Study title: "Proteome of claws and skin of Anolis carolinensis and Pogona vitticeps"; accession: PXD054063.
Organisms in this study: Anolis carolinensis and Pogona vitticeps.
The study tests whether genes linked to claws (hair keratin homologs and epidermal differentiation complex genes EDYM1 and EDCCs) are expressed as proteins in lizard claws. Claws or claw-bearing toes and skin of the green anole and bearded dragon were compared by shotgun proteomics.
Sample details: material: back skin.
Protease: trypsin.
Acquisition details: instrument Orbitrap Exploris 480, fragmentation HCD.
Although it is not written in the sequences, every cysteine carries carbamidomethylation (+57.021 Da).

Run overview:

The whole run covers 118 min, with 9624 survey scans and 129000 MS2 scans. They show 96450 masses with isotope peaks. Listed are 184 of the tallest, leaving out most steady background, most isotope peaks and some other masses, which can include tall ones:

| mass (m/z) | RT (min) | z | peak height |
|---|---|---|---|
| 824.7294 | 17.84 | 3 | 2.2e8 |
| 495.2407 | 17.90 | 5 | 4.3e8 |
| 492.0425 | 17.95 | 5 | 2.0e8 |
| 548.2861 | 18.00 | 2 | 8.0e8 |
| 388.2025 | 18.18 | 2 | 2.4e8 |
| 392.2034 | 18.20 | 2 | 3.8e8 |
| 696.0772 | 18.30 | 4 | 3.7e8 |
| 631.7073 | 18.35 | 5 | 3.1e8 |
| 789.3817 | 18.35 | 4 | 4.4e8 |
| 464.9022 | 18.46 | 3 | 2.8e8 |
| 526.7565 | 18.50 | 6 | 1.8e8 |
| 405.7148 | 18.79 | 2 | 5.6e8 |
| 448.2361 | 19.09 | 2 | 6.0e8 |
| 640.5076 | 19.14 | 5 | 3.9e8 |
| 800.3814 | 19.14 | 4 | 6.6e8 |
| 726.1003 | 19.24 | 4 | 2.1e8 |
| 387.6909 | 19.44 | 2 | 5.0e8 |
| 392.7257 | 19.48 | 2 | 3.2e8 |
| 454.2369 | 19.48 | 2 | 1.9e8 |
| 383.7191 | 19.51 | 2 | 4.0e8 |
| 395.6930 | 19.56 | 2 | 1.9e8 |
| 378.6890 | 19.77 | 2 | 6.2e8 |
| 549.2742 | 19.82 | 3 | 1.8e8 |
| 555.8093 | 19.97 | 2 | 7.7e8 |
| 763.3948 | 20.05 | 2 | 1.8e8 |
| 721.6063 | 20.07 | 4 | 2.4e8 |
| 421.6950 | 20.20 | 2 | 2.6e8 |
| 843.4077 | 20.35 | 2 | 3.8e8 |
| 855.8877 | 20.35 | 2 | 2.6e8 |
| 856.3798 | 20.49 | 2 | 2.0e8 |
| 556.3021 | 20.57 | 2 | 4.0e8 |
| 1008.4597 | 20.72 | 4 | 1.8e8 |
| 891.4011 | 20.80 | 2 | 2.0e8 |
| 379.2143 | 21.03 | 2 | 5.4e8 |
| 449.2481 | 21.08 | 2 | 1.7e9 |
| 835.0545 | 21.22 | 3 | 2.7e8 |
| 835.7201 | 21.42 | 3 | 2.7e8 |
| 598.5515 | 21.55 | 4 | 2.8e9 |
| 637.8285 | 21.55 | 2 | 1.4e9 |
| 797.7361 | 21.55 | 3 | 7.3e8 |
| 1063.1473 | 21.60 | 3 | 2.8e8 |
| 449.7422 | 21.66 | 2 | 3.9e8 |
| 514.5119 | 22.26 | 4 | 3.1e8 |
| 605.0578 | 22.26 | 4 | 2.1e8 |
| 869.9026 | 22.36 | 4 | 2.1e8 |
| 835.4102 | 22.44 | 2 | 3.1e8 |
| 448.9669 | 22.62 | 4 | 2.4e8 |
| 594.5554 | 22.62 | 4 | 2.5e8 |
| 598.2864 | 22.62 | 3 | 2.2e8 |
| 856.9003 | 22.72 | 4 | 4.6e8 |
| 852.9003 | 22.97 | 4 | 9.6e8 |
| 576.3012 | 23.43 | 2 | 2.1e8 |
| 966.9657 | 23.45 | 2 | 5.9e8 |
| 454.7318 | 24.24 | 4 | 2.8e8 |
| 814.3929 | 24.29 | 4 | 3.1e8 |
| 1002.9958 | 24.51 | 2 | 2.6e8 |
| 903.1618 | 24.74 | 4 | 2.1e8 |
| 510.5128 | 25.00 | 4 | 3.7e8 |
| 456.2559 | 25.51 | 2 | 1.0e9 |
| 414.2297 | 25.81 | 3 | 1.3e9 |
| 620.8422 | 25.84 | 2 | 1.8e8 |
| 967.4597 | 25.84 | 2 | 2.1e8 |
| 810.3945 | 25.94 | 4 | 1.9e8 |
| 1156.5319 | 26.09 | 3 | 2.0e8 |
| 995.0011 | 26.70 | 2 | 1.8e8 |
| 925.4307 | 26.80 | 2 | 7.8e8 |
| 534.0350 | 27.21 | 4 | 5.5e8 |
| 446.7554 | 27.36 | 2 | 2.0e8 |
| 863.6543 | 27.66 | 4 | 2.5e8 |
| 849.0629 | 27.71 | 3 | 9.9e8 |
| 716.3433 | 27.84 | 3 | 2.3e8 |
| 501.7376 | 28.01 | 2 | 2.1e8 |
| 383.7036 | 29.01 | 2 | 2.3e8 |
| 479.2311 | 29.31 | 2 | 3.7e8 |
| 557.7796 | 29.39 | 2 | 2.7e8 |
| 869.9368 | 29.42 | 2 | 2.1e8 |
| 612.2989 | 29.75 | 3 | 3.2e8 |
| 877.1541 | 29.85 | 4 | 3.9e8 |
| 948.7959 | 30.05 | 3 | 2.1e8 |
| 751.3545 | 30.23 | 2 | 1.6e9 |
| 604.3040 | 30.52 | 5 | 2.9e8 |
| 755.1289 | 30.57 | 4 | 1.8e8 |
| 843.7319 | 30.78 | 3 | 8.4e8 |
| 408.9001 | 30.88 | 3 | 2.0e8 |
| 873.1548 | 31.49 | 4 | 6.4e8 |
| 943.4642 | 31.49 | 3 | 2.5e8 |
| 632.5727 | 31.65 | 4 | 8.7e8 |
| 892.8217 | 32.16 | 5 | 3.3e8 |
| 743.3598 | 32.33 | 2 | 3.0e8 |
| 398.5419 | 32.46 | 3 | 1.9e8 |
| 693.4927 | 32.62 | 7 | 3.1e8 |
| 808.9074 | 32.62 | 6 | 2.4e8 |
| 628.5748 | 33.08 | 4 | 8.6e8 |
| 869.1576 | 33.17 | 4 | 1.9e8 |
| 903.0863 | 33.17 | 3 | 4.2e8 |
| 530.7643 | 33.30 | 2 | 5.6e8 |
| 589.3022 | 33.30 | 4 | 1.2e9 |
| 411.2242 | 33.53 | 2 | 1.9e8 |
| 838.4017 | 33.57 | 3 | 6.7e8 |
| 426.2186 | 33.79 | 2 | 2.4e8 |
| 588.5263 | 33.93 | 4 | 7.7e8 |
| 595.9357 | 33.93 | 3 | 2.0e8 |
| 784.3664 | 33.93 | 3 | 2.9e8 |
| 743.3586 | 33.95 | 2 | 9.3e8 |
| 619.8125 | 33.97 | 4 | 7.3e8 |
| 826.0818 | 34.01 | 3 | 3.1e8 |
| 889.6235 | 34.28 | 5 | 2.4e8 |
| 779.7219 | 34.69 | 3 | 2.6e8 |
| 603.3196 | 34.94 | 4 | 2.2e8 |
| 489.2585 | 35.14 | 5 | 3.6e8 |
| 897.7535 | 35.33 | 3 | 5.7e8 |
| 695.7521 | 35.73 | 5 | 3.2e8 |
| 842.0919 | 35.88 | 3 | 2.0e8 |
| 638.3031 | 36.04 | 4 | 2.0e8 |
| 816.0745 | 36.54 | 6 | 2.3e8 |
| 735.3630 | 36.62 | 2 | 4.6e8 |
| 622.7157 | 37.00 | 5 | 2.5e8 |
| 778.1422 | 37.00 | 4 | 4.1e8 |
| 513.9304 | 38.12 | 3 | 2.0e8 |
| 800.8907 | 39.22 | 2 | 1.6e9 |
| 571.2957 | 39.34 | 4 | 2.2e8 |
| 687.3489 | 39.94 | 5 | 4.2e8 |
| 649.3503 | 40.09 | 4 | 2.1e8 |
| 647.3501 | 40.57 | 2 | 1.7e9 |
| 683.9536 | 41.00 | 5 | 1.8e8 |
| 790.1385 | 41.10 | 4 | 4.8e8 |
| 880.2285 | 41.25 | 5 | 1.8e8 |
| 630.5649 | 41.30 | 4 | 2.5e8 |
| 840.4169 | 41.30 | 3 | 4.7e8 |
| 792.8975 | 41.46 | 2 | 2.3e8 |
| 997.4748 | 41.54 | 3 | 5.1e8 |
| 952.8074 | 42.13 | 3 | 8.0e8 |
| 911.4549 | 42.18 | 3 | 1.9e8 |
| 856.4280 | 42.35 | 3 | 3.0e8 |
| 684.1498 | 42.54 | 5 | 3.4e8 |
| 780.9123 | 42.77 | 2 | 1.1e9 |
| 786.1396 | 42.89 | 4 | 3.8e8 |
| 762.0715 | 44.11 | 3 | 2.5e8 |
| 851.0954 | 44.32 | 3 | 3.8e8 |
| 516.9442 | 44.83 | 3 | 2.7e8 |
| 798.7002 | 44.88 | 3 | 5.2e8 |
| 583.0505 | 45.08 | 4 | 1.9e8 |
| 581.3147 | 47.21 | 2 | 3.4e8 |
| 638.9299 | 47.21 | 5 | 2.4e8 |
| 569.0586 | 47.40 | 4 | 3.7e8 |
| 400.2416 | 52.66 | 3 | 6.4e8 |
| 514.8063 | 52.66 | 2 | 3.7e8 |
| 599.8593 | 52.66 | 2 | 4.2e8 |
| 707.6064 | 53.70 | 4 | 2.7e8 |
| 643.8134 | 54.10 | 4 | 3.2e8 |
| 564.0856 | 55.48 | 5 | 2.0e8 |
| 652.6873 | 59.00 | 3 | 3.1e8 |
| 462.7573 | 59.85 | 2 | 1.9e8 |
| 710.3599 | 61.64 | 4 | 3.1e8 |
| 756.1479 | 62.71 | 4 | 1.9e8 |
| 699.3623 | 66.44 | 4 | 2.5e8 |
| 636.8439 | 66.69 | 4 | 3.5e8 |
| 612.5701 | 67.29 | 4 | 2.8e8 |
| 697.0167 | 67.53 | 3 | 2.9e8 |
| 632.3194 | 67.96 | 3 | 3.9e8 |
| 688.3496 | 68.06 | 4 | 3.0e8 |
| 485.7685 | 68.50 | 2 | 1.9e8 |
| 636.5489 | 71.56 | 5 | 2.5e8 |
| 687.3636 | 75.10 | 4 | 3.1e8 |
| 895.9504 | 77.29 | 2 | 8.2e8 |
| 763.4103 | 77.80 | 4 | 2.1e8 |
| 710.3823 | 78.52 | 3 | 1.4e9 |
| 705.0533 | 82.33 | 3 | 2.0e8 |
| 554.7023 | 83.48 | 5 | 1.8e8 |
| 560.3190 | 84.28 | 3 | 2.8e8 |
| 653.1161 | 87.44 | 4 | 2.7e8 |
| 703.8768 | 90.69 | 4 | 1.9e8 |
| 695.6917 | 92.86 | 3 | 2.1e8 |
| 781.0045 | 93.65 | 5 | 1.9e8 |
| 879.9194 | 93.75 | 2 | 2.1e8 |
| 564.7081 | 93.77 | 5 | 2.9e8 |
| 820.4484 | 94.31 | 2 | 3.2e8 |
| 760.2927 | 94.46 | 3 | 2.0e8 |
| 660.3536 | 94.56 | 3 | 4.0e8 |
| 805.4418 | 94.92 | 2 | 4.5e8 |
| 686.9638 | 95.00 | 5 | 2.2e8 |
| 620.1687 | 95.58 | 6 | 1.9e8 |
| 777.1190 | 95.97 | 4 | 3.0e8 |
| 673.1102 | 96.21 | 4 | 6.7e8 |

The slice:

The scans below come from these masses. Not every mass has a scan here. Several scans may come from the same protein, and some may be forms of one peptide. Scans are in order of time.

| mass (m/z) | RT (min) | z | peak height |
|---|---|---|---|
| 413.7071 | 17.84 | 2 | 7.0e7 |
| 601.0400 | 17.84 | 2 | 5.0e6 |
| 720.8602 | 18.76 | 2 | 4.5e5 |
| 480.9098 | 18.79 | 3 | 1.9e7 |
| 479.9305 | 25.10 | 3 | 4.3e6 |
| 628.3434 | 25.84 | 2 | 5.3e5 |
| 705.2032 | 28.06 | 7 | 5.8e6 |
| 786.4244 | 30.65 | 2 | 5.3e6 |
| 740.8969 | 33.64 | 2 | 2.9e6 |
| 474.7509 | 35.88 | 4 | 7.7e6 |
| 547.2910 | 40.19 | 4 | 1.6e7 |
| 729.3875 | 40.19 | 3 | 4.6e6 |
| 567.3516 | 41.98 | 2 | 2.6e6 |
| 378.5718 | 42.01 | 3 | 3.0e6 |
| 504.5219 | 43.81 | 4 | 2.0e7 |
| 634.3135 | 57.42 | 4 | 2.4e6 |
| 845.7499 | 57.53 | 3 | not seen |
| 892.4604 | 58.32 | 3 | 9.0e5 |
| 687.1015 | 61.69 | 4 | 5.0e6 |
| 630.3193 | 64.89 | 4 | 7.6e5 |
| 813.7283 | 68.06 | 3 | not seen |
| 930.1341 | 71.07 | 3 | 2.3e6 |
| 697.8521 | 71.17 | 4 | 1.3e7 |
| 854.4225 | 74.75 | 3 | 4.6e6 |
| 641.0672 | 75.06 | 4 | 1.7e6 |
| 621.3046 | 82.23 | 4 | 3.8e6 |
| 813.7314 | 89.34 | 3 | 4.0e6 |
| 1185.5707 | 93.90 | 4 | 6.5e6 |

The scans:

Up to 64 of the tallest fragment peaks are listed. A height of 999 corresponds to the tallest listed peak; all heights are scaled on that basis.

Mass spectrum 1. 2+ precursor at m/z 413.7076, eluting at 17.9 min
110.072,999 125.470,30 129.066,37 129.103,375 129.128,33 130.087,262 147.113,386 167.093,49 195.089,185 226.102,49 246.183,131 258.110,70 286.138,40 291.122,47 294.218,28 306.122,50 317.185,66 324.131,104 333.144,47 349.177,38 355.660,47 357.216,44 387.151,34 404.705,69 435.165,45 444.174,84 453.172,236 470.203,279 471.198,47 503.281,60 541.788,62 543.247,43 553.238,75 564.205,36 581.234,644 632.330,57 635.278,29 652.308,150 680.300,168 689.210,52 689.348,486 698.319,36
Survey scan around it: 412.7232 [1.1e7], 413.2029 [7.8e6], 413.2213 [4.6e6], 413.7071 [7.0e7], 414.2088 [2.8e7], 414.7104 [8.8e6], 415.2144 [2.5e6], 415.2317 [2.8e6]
Shortlist: {"HGEEQVK": "near certain"}
Protein: Phosphoglycerate mutase (PGAM2, A0A6J0UGJ9)
Labelled peaks:
110.072  imm H
129.103  y1-H2O
130.087  y1-NH3
147.113  y1
167.093  a2
195.089  b2
246.183  y2
258.110  EQ internal
291.122  b5++
306.122  b3-H2O
324.131  b3
357.216  y3-NH3
387.151  EEQ internal
404.705  p-H2O++
435.165  b4-H2O
444.174  GEEQ internal
453.172  b4
503.281  y4
553.238  a5
564.205  b5-NH3
581.234  b5
632.330  y5
652.308  a6
680.300  b6
689.348  y6

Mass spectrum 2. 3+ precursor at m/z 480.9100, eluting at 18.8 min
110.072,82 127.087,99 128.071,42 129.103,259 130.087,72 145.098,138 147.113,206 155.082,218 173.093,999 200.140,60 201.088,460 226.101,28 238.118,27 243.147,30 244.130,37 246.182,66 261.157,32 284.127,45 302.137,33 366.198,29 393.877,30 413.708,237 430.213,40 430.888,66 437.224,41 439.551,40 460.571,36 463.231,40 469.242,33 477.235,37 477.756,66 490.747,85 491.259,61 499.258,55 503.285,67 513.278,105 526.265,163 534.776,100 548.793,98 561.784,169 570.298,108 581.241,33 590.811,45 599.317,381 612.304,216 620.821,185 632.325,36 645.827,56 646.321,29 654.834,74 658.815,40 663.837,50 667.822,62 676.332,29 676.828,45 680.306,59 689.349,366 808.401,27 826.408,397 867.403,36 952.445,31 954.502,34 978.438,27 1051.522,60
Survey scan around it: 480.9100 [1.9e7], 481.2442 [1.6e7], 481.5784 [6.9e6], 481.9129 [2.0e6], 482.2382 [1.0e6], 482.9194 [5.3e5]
Compared with scan 1, the neutral mass is about 614.31 Da heavier. The peaks in common include that scan's y1, y2, y4, y5 and y6.
Shortlist: {"AETAAK(carb)HGEEQVK": "very likely"}
Protein: Phosphoglycerate mutase (PGAM2, A0A6J0UGJ9)
Labelled peaks:
110.072  imm H
129.103  y1-H2O
130.087  y1-NH3
147.113  y1
173.093  a2
201.088  b2
243.147  AK(carb) internal
244.130  TAA internal
246.182  y2
284.127  b3-H2O
302.137  b3
413.708  y7++
437.224  AK(carb)HG internal
490.747  y8-NH3++
499.258  y8++
503.285  y4
526.265  y9-NH3++
534.776  y9++
561.784  y10-NH3++
570.298  y10++
612.304  y11-NH3++
620.821  y11++
632.325  y5
676.332  y12-H2O++
676.828  y12-NH3++
689.349  y6
808.401  y7-H2O
826.408  y7
1051.522  y9-NH3

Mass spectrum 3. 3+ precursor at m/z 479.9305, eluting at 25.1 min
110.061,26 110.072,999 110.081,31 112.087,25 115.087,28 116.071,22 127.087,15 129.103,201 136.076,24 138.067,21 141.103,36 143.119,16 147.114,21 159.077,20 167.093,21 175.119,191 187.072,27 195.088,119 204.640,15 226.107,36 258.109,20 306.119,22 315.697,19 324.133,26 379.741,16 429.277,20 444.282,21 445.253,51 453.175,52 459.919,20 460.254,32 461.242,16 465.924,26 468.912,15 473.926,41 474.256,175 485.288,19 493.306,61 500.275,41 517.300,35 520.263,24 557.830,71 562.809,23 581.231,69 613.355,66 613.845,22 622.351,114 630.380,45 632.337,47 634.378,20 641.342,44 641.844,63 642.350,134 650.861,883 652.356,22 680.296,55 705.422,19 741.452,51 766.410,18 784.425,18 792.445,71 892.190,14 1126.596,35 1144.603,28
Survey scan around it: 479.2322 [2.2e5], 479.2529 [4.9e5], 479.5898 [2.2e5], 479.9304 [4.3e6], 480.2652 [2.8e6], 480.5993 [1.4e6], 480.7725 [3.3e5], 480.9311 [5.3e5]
Relative to scan 1, the neutral mass is about 611.37 Da heavier. The peaks in common include scan 1's b2, b3, b4, b5 and b6.
Shortlist: {"HGEEQVKIWRR": "near certain"}
Protein: Phosphoglycerate mutase (PGAM2, A0A6J0UGJ9)
Labelled peaks:
110.072  imm H
112.087  imm R-NH3
159.077  GE-CO internal
167.093  a2
175.119  y1
187.072  GE internal
195.088  b2
258.109  EQ internal
306.119  b3-H2O
315.697  y4++
324.133  b3
379.741  y5++
429.277  y6++
453.175  b4
461.242  b8++
473.926  p-H2O+++
474.256  p-NH3+++
493.306  y7++
500.275  y3-NH3
517.300  y3
557.830  y8++
581.231  b5
613.355  y4-NH3
613.845  y9-NH3++
622.351  y9++
630.380  y4
632.337  b10++
642.350  y10-NH3++
650.861  y10++
680.296  b6
741.452  y5-NH3

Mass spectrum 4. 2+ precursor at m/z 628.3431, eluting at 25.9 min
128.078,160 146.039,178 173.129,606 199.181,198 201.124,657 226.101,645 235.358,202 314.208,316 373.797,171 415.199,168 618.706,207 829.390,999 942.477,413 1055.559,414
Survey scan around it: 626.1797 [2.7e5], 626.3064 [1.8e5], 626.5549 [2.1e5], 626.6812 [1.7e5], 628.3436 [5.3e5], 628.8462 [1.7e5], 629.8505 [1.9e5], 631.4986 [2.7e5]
Shortlist: {"TVLISAHGNSTR": "very likely"}
Protein: a variant or close relative of Phosphoglycerate mutase (PGAM2, A0A6J0UGJ9)
Labelled peaks:
173.129  a2
201.124  b2
314.208  b3
415.199  y8++
829.390  y8
942.477  y9
1055.559  y10

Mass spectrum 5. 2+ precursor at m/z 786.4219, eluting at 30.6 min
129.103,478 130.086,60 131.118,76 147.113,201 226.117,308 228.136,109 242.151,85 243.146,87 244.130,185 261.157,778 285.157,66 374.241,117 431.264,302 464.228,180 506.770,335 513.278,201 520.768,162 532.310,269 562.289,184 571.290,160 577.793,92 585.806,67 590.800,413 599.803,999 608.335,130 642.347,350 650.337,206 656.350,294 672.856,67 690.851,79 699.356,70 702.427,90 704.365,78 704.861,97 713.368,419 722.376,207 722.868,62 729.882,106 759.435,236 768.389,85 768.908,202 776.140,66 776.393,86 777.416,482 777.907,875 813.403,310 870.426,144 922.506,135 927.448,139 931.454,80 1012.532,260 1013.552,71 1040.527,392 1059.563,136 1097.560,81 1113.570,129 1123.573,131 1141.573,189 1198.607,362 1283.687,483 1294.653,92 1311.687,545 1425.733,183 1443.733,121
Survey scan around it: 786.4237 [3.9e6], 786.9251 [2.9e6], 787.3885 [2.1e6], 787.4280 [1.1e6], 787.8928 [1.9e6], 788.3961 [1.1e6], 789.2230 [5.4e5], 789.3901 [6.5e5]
Shortlist: {"LNERHYGGLTGLNK": "near certain"}
Protein: Phosphoglycerate mutase (PGAM2, A0A6J0UGJ9)
Labelled peaks:
129.103  y1-H2O
130.086  y1-NH3
147.113  y1
228.136  b2
243.146  y2-H2O
244.130  y2-NH3
261.157  y2
285.157  GLN internal
374.241  y3
431.264  y4
464.228  b8++
513.278  b4
520.768  b9++
532.310  y5
562.289  b10-H2O++
571.290  b10++
590.800  b11-H2O++
599.803  b11++
608.335  y11++
650.337  b5
656.350  b12++
672.856  y12++
702.427  y7
704.365  b13-H2O++
704.861  b13-NH3++
713.368  b13++
729.882  y13++
759.435  y8
777.416  p-H2O++
777.907  p-NH3++
813.403  b6
870.426  b7
922.506  y9
927.448  b8
1012.532  a9
1040.527  b9
1059.563  y10
1123.573  b10-H2O
1141.573  b10
1198.607  b11
1283.687  a12
1294.653  b12-NH3
1311.687  b12
1425.733  b13

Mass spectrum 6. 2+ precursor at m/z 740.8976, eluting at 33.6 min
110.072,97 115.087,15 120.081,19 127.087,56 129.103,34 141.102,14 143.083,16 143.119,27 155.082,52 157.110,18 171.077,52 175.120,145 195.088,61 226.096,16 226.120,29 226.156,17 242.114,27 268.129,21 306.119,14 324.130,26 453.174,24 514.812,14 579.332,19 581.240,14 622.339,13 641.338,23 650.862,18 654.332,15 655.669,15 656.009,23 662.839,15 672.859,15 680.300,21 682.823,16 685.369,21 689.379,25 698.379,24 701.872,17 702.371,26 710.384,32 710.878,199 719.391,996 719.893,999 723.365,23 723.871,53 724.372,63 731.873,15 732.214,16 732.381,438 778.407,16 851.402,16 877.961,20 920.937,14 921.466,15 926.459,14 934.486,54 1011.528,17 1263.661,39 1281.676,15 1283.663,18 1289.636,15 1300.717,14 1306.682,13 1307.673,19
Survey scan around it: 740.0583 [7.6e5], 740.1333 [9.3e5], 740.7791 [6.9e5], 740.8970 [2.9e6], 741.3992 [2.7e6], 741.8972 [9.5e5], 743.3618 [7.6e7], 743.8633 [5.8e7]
Relative to scan 3, the neutral mass is about 43.01 Da heavier. The peaks in common include that scan's b2, b3, b4, b5, b6 and y1. Moved by the same mass, divided by the ion's charge: scan 3's y7++ to 514.812, y8++ to 579.332.
Shortlist: {"HGEEQVK(carb)IWRR": "toss-up"}
Protein: Phosphoglycerate mutase (PGAM2, A0A6J0UGJ9), if the peptide is right
Labelled peaks:
110.072  imm H
157.110  y1-H2O
175.120  y1
195.088  b2
306.119  b3-H2O
324.130  b3
453.174  b4
514.812  y7++
579.332  y8++
581.240  b5
680.300  b6
732.381  p-NH3++
851.402  b7
1289.636  b10-NH3
1306.682  b10

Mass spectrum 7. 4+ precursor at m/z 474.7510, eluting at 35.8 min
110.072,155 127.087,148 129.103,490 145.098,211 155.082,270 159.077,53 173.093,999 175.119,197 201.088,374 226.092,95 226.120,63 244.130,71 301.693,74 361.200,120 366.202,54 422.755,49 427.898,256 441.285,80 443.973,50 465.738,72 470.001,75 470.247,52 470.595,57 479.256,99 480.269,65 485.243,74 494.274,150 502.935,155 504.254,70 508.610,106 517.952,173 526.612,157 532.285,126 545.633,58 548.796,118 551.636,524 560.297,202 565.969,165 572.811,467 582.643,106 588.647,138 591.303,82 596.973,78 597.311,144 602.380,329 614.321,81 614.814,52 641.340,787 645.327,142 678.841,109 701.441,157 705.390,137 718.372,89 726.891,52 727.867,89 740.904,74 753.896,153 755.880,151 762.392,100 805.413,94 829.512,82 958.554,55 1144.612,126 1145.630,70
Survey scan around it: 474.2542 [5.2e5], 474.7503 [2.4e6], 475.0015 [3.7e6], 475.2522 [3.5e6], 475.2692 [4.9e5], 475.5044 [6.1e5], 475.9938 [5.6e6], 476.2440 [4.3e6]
Shortlist: no peptide assigned

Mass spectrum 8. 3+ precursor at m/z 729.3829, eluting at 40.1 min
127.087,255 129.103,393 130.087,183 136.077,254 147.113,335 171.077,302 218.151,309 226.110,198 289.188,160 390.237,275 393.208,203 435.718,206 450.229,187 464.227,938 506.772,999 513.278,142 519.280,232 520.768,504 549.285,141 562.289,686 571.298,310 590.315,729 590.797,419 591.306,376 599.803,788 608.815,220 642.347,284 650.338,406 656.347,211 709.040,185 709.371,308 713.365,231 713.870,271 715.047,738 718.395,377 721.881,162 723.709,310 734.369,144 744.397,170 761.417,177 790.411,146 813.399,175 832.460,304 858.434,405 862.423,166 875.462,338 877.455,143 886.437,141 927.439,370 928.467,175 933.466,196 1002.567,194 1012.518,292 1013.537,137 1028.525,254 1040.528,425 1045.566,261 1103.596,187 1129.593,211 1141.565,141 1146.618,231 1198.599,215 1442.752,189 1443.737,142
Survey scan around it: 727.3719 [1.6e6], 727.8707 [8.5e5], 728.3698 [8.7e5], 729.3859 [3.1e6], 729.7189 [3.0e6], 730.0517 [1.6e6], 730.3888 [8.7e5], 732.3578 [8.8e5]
Relative to scan 5, the neutral mass is about 614.30 Da heavier. Shared peaks include that scan's b9++, b10, b10++, b11, b11++, b12++, b13++ and y1. Moved by the same mass: that scan's y2 to 875.462 (y8 here), y4 to 1045.566 (y10 here), y5 to 1146.618 (y11 here).
Shortlist: {"LNERHYGGLTGLNK(carb)AETAAK": "very likely"}
Protein: Phosphoglycerate mutase (PGAM2, A0A6J0UGJ9)
Labelled peaks:
129.103  y1-H2O
130.087  y1-NH3
136.077  imm Y
147.113  y1
218.151  y2
289.188  y3
390.237  y4
435.718  b7++
464.227  b8++
513.278  b4
519.280  y5
520.768  b9++
562.289  b10-H2O++
571.298  b10++
590.315  y6
590.797  b11-H2O++
599.803  b11++
650.338  b5
656.347  b12++
713.365  b13++
713.870  b13++ iso1
723.709  p-NH3+++
744.397  y7-NH3
761.417  y7
790.411  b14-NH3++
813.399  b6
858.434  y8-NH3
875.462  y8
927.439  b8
1028.525  y10-NH3
1040.528  b9
1045.566  y10
1129.593  y11-NH3
1141.565  b10
1146.618  y11
1198.599  b11

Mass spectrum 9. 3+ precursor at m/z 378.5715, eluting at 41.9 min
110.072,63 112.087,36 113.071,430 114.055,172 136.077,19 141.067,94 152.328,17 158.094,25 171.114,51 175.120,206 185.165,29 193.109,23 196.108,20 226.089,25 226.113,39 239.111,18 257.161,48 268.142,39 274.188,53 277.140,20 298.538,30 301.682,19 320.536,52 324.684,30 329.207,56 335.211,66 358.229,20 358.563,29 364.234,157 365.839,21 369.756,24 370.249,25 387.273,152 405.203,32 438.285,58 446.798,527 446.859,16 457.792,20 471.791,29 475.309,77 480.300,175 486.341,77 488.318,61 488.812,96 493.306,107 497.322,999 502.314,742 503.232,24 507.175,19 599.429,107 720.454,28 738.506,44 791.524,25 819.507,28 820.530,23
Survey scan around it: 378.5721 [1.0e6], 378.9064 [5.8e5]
Shortlist: {"(carb)-PTHRLVIVR": "likely"}
Protein: Phosphoglycerate mutase (PGAM2, A0A6J0UGJ9), if the peptide is right
Labelled peaks:
110.072  imm H
112.087  imm R-NH3
113.071  a1
141.067  b1
158.094  y1-NH3
175.120  y1
257.161  y2-NH3
268.142  b4++
274.188  y2
324.684  b5++
369.756  y6-NH3++
370.249  y3-NH3
387.273  y3
438.285  y7-NH3++
446.798  y7++
480.300  b8++
486.341  y4
488.318  y8-H2O++
488.812  y8-NH3++
497.322  y8++
599.429  y5
738.506  y6-NH3

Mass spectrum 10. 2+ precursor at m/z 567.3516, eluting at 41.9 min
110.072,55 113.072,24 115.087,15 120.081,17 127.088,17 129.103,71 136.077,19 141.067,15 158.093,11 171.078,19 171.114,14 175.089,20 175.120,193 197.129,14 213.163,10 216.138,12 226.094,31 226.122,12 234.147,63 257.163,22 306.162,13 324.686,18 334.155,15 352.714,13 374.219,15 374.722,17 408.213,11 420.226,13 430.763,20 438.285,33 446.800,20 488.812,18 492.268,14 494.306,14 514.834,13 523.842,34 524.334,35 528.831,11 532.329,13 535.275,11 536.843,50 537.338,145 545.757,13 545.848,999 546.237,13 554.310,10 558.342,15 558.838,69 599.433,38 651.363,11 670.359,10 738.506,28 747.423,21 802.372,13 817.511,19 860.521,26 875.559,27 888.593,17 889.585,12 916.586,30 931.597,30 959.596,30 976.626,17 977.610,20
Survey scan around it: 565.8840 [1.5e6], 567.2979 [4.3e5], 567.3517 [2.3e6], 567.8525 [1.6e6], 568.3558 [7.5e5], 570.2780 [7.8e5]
Shortlist: {"(carb)-PTHRLVIVR": "very likely"}
Protein: Phosphoglycerate mutase (PGAM2, A0A6J0UGJ9)
Labelled peaks:
110.072  imm H
113.072  a1
141.067  b1
158.093  y1-NH3
175.120  y1
257.163  y2-NH3
324.686  b5++
374.219  b6++
430.763  b7++
438.285  y7-NH3++
446.800  y7++
488.812  y8-NH3++
535.275  b4
558.342  p-H2O++
558.838  p-NH3++
599.433  y5
738.506  y6-NH3
747.423  b6
860.521  b7
875.559  y7-NH3
931.597  a8
959.596  b8
976.626  y8-NH3

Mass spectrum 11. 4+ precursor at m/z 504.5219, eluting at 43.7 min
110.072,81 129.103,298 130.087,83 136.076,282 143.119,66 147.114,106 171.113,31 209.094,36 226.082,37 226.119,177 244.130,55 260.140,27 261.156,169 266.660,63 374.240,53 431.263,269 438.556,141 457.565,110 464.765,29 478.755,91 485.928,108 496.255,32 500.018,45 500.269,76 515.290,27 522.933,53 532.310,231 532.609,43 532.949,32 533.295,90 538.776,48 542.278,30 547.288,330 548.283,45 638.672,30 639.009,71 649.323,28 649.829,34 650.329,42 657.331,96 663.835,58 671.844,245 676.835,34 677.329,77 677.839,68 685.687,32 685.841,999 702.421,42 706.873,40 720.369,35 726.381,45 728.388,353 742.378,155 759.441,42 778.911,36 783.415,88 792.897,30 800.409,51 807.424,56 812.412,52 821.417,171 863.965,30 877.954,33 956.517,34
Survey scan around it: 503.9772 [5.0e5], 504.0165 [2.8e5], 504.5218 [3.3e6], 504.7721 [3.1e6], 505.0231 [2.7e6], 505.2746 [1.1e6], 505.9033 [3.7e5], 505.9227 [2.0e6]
Against scan 5, this peptide measures about 443.23 Da heavier. The peaks in common include that scan's y1, y2, y3, y4, y5, y7 and y8. Moved by the same mass, divided by the ion's charge: scan 5's b4 to 956.517 (b7 here), b8++ to 685.841 (b11++ here), b9++ to 742.378 (b12++ here), b10++ to 792.897 (b13++ here), b11++ to 821.417 (b14++ here).
Shortlist: {"TWRLNERHYGGLTGLNK": "near certain"}
Protein: Phosphoglycerate mutase (PGAM2, A0A6J0UGJ9)
Labelled peaks:
110.072  imm H
129.103  y1-H2O
130.087  y1-NH3
136.076  imm Y
143.119  GL-CO internal
147.114  y1
171.113  GL internal
244.130  y2-NH3
260.140  a2
261.156  y2
266.660  y5++
374.240  y3
431.263  y4
438.556  b10+++
457.565  b11+++
478.755  b7++
500.018  p-H2O++++
500.269  p-NH3++++
515.290  y5-NH3
532.310  y5
538.776  b8-NH3++
547.288  b8++
638.672  y16+++
657.331  b10++
676.835  b11-H2O++
677.329  b11-NH3++
685.841  b11++
702.421  y7
742.378  b12++
759.441  y8
792.897  b13++
800.409  b6
812.412  b14-H2O++
821.417  b14++
877.954  b15++
956.517  b7

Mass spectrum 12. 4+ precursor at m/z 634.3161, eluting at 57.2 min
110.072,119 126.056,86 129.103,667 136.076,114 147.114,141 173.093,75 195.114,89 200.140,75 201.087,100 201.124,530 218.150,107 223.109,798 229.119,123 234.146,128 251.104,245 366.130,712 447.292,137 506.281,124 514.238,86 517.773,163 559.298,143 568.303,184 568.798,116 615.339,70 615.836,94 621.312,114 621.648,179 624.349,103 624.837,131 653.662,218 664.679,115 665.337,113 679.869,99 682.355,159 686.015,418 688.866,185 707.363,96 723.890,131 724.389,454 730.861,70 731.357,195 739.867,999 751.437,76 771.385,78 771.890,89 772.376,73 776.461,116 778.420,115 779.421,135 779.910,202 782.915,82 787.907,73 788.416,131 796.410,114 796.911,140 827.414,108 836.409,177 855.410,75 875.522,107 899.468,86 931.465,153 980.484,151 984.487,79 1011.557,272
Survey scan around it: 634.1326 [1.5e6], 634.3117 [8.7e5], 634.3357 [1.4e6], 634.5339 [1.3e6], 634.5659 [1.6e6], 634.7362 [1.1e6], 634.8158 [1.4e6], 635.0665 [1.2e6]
Shortlist: {"SYDIPPPPM(ox)DEKHPYYQIISK": "very likely"}
Protein: Phosphoglycerate mutase (PGAM2, A0A6J0UGJ9)
Labelled peaks:
110.072  imm H
129.103  y1-H2O
136.076  imm Y
147.114  y1
223.109  a2
234.146  y2
251.104  b2
366.130  b3
506.281  y8++
621.312  y15+++
621.648  y15+++ iso1
653.662  y16+++
665.337  PYYQI internal
686.015  y17+++
751.437  y6
778.420  PYYQII internal
899.468  y15-CH4SO++
931.465  y15++
1011.557  y8

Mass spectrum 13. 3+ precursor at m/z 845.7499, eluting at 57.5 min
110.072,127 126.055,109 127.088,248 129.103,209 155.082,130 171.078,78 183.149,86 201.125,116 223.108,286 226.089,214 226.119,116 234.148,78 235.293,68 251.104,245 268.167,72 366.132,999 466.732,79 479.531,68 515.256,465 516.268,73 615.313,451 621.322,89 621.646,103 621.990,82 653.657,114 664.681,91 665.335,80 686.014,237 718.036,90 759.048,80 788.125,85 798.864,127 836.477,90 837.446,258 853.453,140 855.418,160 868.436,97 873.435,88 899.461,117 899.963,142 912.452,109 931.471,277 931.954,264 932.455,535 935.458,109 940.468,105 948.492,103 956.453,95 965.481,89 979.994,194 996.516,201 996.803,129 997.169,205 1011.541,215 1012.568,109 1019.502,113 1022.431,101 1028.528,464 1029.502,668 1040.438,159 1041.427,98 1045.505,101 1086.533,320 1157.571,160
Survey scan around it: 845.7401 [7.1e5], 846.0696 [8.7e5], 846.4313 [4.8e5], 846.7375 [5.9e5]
Shortlist: {"SYDIPPPPM(ox)DEKHPYYQIISK selected as M+1": "long shot", "SYDIPPP(ox)PMDEKHPYYQIISK selected as M+1": "long shot", "SYDIPPPP(ox)MDEKHPYYQIISK selected as M+1": "long shot"}
Localization is not certain.
Protein: Phosphoglycerate mutase (PGAM2, A0A6J0UGJ9)
Labelled peaks under the best match:
110.072  imm H
129.103  y1-H2O
223.108  a2
234.148  y2
251.104  b2
366.132  b3
665.335  PYYQI internal
931.471  y15++
979.994  y16++
996.516  y17-CH4SO++
1011.541  y8
1019.502  y17-H2O++
1028.528  y17++

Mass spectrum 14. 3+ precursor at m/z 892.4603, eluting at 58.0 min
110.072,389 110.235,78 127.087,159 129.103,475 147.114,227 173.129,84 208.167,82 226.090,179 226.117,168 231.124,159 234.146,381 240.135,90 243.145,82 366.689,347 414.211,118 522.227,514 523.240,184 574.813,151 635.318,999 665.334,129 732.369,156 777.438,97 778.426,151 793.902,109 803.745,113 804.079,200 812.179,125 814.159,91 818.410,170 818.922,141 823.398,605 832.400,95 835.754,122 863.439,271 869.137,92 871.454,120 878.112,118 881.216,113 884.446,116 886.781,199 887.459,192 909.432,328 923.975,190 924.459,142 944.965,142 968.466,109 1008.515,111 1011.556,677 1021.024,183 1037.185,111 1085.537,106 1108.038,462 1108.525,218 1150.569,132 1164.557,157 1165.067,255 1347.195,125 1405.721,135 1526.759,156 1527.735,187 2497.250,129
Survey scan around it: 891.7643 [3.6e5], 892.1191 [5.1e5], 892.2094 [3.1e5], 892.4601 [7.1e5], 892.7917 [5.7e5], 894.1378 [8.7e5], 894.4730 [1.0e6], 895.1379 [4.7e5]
Shortlist: {"RSYDIPPPPMDEKHPYYQIISK selected as M+1": "very likely"}
Protein: Phosphoglycerate mutase (PGAM2, A0A6J0UGJ9)
Labelled peaks:
110.072  imm H
129.103  y1-H2O
147.114  y1
234.146  y2
366.689  b6++
522.227  b4
574.813  y9++
635.318  b5
665.334  PYYQI internal
732.369  b6
823.398  b14-H2O++
832.400  b14++
909.432  b8-NH3
1011.556  y8
1108.038  b18++
1164.557  b19++
1165.067  b19++ iso1
1526.759  b13

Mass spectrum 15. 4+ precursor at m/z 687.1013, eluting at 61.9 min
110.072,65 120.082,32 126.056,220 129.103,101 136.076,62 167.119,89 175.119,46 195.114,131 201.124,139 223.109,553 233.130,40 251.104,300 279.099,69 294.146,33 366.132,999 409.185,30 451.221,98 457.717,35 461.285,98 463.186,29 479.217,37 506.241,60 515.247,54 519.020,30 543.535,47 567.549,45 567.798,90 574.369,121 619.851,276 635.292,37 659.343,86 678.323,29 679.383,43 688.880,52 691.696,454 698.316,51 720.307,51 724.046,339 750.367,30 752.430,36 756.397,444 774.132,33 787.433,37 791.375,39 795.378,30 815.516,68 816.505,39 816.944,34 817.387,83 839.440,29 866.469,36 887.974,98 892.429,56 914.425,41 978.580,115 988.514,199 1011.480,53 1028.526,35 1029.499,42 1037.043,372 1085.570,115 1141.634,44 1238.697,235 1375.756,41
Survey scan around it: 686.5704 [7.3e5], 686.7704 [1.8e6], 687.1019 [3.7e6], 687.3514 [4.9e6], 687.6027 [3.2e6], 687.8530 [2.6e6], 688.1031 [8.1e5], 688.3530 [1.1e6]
Against scan 12, the neutral mass is about 211.14 Da heavier. The peaks in common include scan 12's b2 and b3. Shifted by that mass, divided by the ion's charge: that scan's y15++ to 1037.043 (y17++ here), y15+++ to 691.696 (y17+++ here), y16+++ to 724.046 (y18+++ here), y17+++ to 756.397 (y19+++ here).
Shortlist: {"SYDIPPPPMDEKHPYYQIISKAR": "near certain"}
Protein: Phosphoglycerate mutase (PGAM2, A0A6J0UGJ9)
Labelled peaks:
110.072  imm H
136.076  imm Y
167.119  PP-CO internal
175.119  y1
195.114  PP internal
201.124  IS internal
223.109  a2
251.104  b2
279.099  YD internal
366.132  b3
451.221  a4
461.285  y4
479.217  b4
574.369  y5
619.851  y10++
635.292  PPPPMD internal
659.343  y16+++
679.383  y11-H2O++
691.696  y17+++
724.046  y18+++
752.430  y12++
756.397  y19+++
815.516  y7
816.944  y13++
978.580  y8
988.514  y16++
1028.526  y17-NH3++
1037.043  y17++
1085.570  y18++
1141.634  y9
1238.697  y10
1375.756  y11

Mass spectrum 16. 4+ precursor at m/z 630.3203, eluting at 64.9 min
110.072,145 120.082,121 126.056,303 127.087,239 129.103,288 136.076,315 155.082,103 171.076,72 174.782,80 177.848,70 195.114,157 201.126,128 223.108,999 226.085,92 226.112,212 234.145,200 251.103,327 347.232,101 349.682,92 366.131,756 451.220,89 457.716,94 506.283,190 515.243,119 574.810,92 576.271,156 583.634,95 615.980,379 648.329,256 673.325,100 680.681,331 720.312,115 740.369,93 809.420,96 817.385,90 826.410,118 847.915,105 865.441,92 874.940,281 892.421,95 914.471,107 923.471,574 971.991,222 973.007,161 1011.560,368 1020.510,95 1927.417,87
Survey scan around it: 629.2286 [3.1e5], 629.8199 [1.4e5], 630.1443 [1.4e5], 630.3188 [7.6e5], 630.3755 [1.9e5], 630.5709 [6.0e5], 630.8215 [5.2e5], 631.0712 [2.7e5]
Compared with scan 12, the neutral mass is about 15.98 Da lighter. Recurring here: that scan's b2, b3, y2, y8 and y8++. Moved by the same mass, divided by the ion's charge: that scan's y15++ to 923.471, y15+++ to 615.980, y16+++ to 648.329, y17+++ to 680.681.
Shortlist: {"SYDIPPPPMDEKHPYYQIISK": "near certain"}
Protein: Phosphoglycerate mutase (PGAM2, A0A6J0UGJ9)
Labelled peaks:
110.072  imm H
129.103  y1-H2O
136.076  imm Y
195.114  PP internal
201.126  IS internal
223.108  a2
234.145  y2
251.103  b2
347.232  y3
366.131  b3
506.283  y8++
574.810  y9++
576.271  b5
583.634  y14+++
615.980  y15+++
648.329  y16+++
673.325  b6
680.681  y17+++
826.410  y13++
874.940  y14++
914.471  y15-H2O++
923.471  y15++
971.991  y16++
1011.560  y8
1020.510  y17++

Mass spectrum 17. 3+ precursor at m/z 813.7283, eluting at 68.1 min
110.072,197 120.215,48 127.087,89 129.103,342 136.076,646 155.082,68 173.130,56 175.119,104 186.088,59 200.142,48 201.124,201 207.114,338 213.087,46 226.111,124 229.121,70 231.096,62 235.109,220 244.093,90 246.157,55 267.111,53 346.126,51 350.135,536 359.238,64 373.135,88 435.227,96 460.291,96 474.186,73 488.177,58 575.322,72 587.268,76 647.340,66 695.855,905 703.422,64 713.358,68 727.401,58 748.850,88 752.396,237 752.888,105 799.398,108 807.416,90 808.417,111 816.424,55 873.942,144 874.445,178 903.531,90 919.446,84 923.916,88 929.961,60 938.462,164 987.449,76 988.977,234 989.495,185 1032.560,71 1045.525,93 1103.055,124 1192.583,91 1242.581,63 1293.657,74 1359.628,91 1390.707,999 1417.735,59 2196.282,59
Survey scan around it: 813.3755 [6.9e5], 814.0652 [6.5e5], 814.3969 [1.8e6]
Shortlist: {"YADLTEDQLPTCESLKDTIAR": "near certain"}
Protein: a variant or close relative of Phosphoglycerate mutase (PGAM2, A0A6J0UGJ9)
Labelled peaks:
136.076  imm Y
173.130  SL-CO internal
175.119  y1
201.124  SL internal
207.114  a2
213.087  TE-H2O internal
229.121  DL internal
231.096  TE internal
235.109  b2
244.093  DQ internal
246.157  y2
346.126  TED internal
350.135  b3
359.238  y3
373.135  EDQ internal
460.291  y4
474.186  TEDQ internal
575.322  y5
695.855  y12++
703.422  y6
752.396  y13++
807.416  y14-H2O++
816.424  y14++
873.942  y15++
874.445  y15++ iso1
903.531  y8
923.916  b16-H2O++
929.961  y16-NH3++
938.462  y16++
988.977  y17++
1032.560  y9
1045.525  y18++
1103.055  y19++
1192.583  y10
1293.657  y11
1390.707  y12

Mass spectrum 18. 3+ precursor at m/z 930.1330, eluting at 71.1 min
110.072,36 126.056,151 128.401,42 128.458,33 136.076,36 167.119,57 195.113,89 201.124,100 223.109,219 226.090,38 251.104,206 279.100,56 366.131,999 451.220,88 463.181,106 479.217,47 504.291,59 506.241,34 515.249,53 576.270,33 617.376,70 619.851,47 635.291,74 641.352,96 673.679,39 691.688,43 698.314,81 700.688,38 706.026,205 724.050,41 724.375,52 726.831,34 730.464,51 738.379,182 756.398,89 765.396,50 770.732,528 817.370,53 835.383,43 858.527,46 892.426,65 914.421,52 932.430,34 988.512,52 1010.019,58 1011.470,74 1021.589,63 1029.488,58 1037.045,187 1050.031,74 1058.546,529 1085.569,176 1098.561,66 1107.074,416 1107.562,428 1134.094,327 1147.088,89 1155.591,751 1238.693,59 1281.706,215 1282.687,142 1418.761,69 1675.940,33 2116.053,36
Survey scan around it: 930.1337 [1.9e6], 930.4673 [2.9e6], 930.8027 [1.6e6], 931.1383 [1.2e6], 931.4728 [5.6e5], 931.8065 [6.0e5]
Shortlist: {"SYDIPPPPMDEKHPYYQIISK(carb)AR": "toss-up"}
Protein: Phosphoglycerate mutase (PGAM2, A0A6J0UGJ9), if the peptide is right
Labelled peaks:
110.072  imm H
136.076  imm Y
167.119  PP-CO internal
195.113  PP internal
201.124  IS internal
223.109  a2
251.104  b2
279.100  YD internal
366.131  b3
451.220  a4
479.217  b4
504.291  y4
576.270  b5
617.376  y5
635.291  PPPPMD internal
641.352  y10++
730.464  y6
858.527  y7
1010.019  y16++
1021.589  y8
1050.031  y17-NH3++
1058.546  y17++
1098.561  y18-NH3++
1107.074  y18++
1147.088  y19-NH3++
1155.591  y19++
1281.706  y10
1418.761  y11
2116.053  y17

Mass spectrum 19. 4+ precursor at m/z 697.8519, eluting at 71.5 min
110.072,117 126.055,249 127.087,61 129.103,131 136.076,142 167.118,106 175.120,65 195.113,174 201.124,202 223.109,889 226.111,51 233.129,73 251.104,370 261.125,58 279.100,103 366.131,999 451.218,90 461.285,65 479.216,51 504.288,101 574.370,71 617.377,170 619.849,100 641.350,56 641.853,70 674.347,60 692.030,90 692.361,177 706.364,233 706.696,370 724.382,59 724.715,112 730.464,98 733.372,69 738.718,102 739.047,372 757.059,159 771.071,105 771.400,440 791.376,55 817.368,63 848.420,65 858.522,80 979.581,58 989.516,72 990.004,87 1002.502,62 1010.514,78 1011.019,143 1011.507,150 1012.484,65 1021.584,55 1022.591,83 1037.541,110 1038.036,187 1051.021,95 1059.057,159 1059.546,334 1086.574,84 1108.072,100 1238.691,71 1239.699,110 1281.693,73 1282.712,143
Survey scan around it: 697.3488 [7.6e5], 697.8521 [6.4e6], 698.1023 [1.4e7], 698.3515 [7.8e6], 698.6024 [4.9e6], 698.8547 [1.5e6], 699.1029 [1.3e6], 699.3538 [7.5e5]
Against scan 15, this peptide measures about 43.00 Da heavier. The peaks in common include that scan's b2, b3, b4 and y1. Shifted by that mass: that scan's y4 to 504.288, y5 to 617.377, y7 to 858.522, y8 to 1021.584, y10 to 1281.693.
Shortlist: {"SYDIPPPPMDEKHPYYQIISK(carb)AR": "likely"}
Protein: Phosphoglycerate mutase (PGAM2, A0A6J0UGJ9), if the peptide is right
Labelled peaks:
110.072  imm H
136.076  imm Y
175.120  y1
223.109  a2
251.104  b2
366.131  b3
451.218  a4
479.216  b4
504.288  y4
617.377  y5
641.350  y10++
641.853  y10++ iso1
730.464  y6
791.376  b20+++
848.420  b21+++
858.522  y7
1021.584  y8
1281.693  y10

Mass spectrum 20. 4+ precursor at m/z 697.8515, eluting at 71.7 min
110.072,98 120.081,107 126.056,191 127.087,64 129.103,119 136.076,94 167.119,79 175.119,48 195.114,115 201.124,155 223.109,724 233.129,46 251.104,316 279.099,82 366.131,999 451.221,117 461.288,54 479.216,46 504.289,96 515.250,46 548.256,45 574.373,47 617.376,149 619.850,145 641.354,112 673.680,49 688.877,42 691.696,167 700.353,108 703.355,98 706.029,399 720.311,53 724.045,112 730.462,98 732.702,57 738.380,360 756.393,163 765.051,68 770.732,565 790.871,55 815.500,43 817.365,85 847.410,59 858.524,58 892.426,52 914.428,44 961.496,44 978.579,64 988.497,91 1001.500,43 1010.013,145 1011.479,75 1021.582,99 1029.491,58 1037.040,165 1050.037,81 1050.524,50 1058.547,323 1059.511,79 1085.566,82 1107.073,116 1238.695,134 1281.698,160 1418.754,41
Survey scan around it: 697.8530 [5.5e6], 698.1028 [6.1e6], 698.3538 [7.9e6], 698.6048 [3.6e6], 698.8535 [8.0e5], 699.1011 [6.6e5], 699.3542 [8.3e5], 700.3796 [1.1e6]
Relative to scan 15, the neutral mass is about 43.00 Da heavier. Shared peaks include that scan's b2, b3, b4 and y1. Moved by the same mass: that scan's y4 to 504.289, y5 to 617.376, y7 to 858.524, y8 to 1021.582, y10 to 1281.698.
Shortlist: {"SYDIPPPPMDEKHPYYQIISK(carb)AR": "likely"}
Protein: Phosphoglycerate mutase (PGAM2, A0A6J0UGJ9), if the peptide is right
Labelled peaks:
110.072  imm H
136.076  imm Y
167.119  PP-CO internal
175.119  y1
195.114  PP internal
201.124  IS internal
223.109  a2
251.104  b2
279.099  YD internal
366.131  b3
451.221  a4
479.216  b4
504.289  y4
617.376  y5
641.354  y10++
673.680  y16+++
706.029  y17+++
730.462  y6
738.380  y18+++
770.732  y19+++
858.524  y7
961.496  y15++
1001.500  y16-NH3++
1010.013  y16++
1021.582  y8
1050.037  y17-NH3++
1058.547  y17++
1107.073  y18++
1281.698  y10
1418.754  y11

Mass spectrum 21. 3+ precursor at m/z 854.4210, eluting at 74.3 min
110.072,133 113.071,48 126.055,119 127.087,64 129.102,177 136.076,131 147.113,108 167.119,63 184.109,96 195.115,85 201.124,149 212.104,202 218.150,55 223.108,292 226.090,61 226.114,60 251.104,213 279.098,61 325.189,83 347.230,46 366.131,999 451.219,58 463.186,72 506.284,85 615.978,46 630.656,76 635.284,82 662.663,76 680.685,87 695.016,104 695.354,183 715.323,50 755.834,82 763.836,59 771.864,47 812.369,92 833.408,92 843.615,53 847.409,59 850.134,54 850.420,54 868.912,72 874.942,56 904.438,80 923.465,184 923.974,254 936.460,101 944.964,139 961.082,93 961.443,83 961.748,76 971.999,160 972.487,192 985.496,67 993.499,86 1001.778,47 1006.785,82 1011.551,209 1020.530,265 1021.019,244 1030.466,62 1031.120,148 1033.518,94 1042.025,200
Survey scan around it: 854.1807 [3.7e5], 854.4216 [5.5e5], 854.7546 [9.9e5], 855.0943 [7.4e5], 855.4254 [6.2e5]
Shortlist: not identified

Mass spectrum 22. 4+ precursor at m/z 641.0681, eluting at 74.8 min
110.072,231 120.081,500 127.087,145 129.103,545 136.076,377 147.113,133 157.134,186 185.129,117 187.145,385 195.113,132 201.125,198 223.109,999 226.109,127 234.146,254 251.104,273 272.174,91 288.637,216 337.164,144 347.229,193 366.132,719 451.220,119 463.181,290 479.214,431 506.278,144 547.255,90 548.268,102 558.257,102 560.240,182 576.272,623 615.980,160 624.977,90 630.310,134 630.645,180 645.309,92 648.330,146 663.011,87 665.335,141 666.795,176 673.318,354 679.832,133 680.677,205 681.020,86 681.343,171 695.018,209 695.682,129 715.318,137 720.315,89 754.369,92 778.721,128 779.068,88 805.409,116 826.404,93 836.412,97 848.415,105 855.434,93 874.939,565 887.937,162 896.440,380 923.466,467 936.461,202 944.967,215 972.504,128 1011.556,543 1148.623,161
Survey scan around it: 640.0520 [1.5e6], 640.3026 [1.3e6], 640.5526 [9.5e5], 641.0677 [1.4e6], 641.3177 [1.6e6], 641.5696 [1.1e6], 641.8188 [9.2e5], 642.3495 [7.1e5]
Against scan 16, this peptide measures about 42.99 Da heavier. The peaks in common include that scan's b2, b3, b5, b6, y2, y3, y8 and y8++. Moved by the same mass, divided by the ion's charge: that scan's y14++ to 896.440, y15++ to 944.967, y15+++ to 630.310, y17+++ to 695.018.
Shortlist: {"SYDIPPPPMDEK(carb)HPYYQIISK": "likely"}
Protein: Phosphoglycerate mutase (PGAM2, A0A6J0UGJ9), if the peptide is right
Labelled peaks:
110.072  imm H
129.103  y1-H2O
136.076  imm Y
147.113  y1
195.113  PP internal
201.125  IS internal
223.109  a2
234.146  y2
251.104  b2
347.229  y3
366.132  b3
451.220  a4
479.214  b4
506.278  y8++
558.257  b5-H2O
576.272  b5
630.310  y15+++
630.645  y15+++ iso1
665.335  PYYQI internal
673.318  b6
695.018  y17+++
887.937  y14-NH3++
896.440  y14++
936.461  y15-NH3++
944.967  y15++
1011.556  y8
1148.623  y9

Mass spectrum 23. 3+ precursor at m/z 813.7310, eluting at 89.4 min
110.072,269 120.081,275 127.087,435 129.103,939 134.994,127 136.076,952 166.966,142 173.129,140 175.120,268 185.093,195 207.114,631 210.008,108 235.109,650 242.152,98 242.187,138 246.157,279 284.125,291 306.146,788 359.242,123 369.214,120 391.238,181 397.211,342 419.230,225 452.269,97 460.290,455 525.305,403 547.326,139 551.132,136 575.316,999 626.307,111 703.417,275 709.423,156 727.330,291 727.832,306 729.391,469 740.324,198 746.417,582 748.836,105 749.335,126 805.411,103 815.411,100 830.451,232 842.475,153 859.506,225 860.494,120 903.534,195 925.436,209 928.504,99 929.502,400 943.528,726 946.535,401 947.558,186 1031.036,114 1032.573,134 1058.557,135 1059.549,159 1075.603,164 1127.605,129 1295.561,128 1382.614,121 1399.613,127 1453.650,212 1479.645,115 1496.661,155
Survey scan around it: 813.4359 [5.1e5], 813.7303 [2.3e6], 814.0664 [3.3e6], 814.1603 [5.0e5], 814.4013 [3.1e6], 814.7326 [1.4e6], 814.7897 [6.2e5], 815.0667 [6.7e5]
The same precursor as scan 17, but 21 min later. Recurring here: scan 17's y1, y2, y3, y4, y5, y6, y8 and y9.
Shortlist: {"YADLTEDQLPTCESLKDTIAR": "very likely"}
Protein: a variant or close relative of Phosphoglycerate mutase (PGAM2, A0A6J0UGJ9)
Labelled peaks:
136.076  imm Y
175.120  y1
207.114  a2
235.109  b2
246.157  y2
359.242  y3
452.269  y8++
460.290  y4
575.316  y5
703.417  y6
903.534  y8
1032.573  y9

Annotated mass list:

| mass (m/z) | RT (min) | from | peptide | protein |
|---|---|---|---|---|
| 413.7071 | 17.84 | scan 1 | HGEEQVK | PGAM2 |
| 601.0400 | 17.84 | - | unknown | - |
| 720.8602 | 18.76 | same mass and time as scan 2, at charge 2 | AETAAK(carb)HGEEQVK | PGAM2 |
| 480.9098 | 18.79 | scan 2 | AETAAK(carb)HGEEQVK | PGAM2 |
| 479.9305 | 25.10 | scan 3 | HGEEQVKIWRR | PGAM2 |
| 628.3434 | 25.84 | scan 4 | TVLISAHGNSTR | a variant or close relative of PGAM2 |
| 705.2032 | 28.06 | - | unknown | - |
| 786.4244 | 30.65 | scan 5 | LNERHYGGLTGLNK | PGAM2 |
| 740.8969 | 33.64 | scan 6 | HGEEQVK(carb)IWRR (uncertain) | PGAM2, if the peptide is right |
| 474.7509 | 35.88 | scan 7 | unknown | - |
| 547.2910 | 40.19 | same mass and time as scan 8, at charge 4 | LNERHYGGLTGLNK(carb)AETAAK | PGAM2 |
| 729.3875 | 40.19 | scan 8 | LNERHYGGLTGLNK(carb)AETAAK | PGAM2 |
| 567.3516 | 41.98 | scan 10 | (carb)-PTHRLVIVR | PGAM2 |
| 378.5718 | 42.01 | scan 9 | (carb)-PTHRLVIVR (uncertain) | PGAM2, if the peptide is right |
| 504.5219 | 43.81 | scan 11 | TWRLNERHYGGLTGLNK | PGAM2 |
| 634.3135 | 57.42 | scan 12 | SYDIPPPPM(ox)DEKHPYYQIISK | PGAM2 |
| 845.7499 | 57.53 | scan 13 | SYDIPPPPM(ox)DEKHPYYQIISK selected as M+1 (site uncertain) | PGAM2 |
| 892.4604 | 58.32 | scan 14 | RSYDIPPPPMDEKHPYYQIISK selected as M+1 | PGAM2 |
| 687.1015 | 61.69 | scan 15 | SYDIPPPPMDEKHPYYQIISKAR | PGAM2 |
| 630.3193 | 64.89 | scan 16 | SYDIPPPPMDEKHPYYQIISK | PGAM2 |
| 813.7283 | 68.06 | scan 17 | YADLTEDQLPTCESLKDTIAR | a variant or close relative of PGAM2 |
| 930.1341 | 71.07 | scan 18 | SYDIPPPPMDEKHPYYQIISK(carb)AR (only a guess) | PGAM2, if the peptide is right |
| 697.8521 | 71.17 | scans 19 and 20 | SYDIPPPPMDEKHPYYQIISK(carb)AR (uncertain) | PGAM2, if the peptide is right |
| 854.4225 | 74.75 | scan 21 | unknown | - |
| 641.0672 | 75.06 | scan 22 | SYDIPPPPMDEK(carb)HPYYQIISK (uncertain) | PGAM2, if the peptide is right |
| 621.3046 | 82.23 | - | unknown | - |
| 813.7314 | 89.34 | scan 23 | YADLTEDQLPTCESLKDTIAR | a variant or close relative of PGAM2 |
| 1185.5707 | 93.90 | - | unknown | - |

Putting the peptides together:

- Scans 1, 2, 3, 4, 5, 8, 10, 11, 12, 13, 14, 15, 16, 17 and 23: 12 peptides of Phosphoglycerate mutase (PGAM2, A0A6J0UGJ9) or of its close relatives. Scans 6, 9, 18, 19, 20 and 22 may belong here too.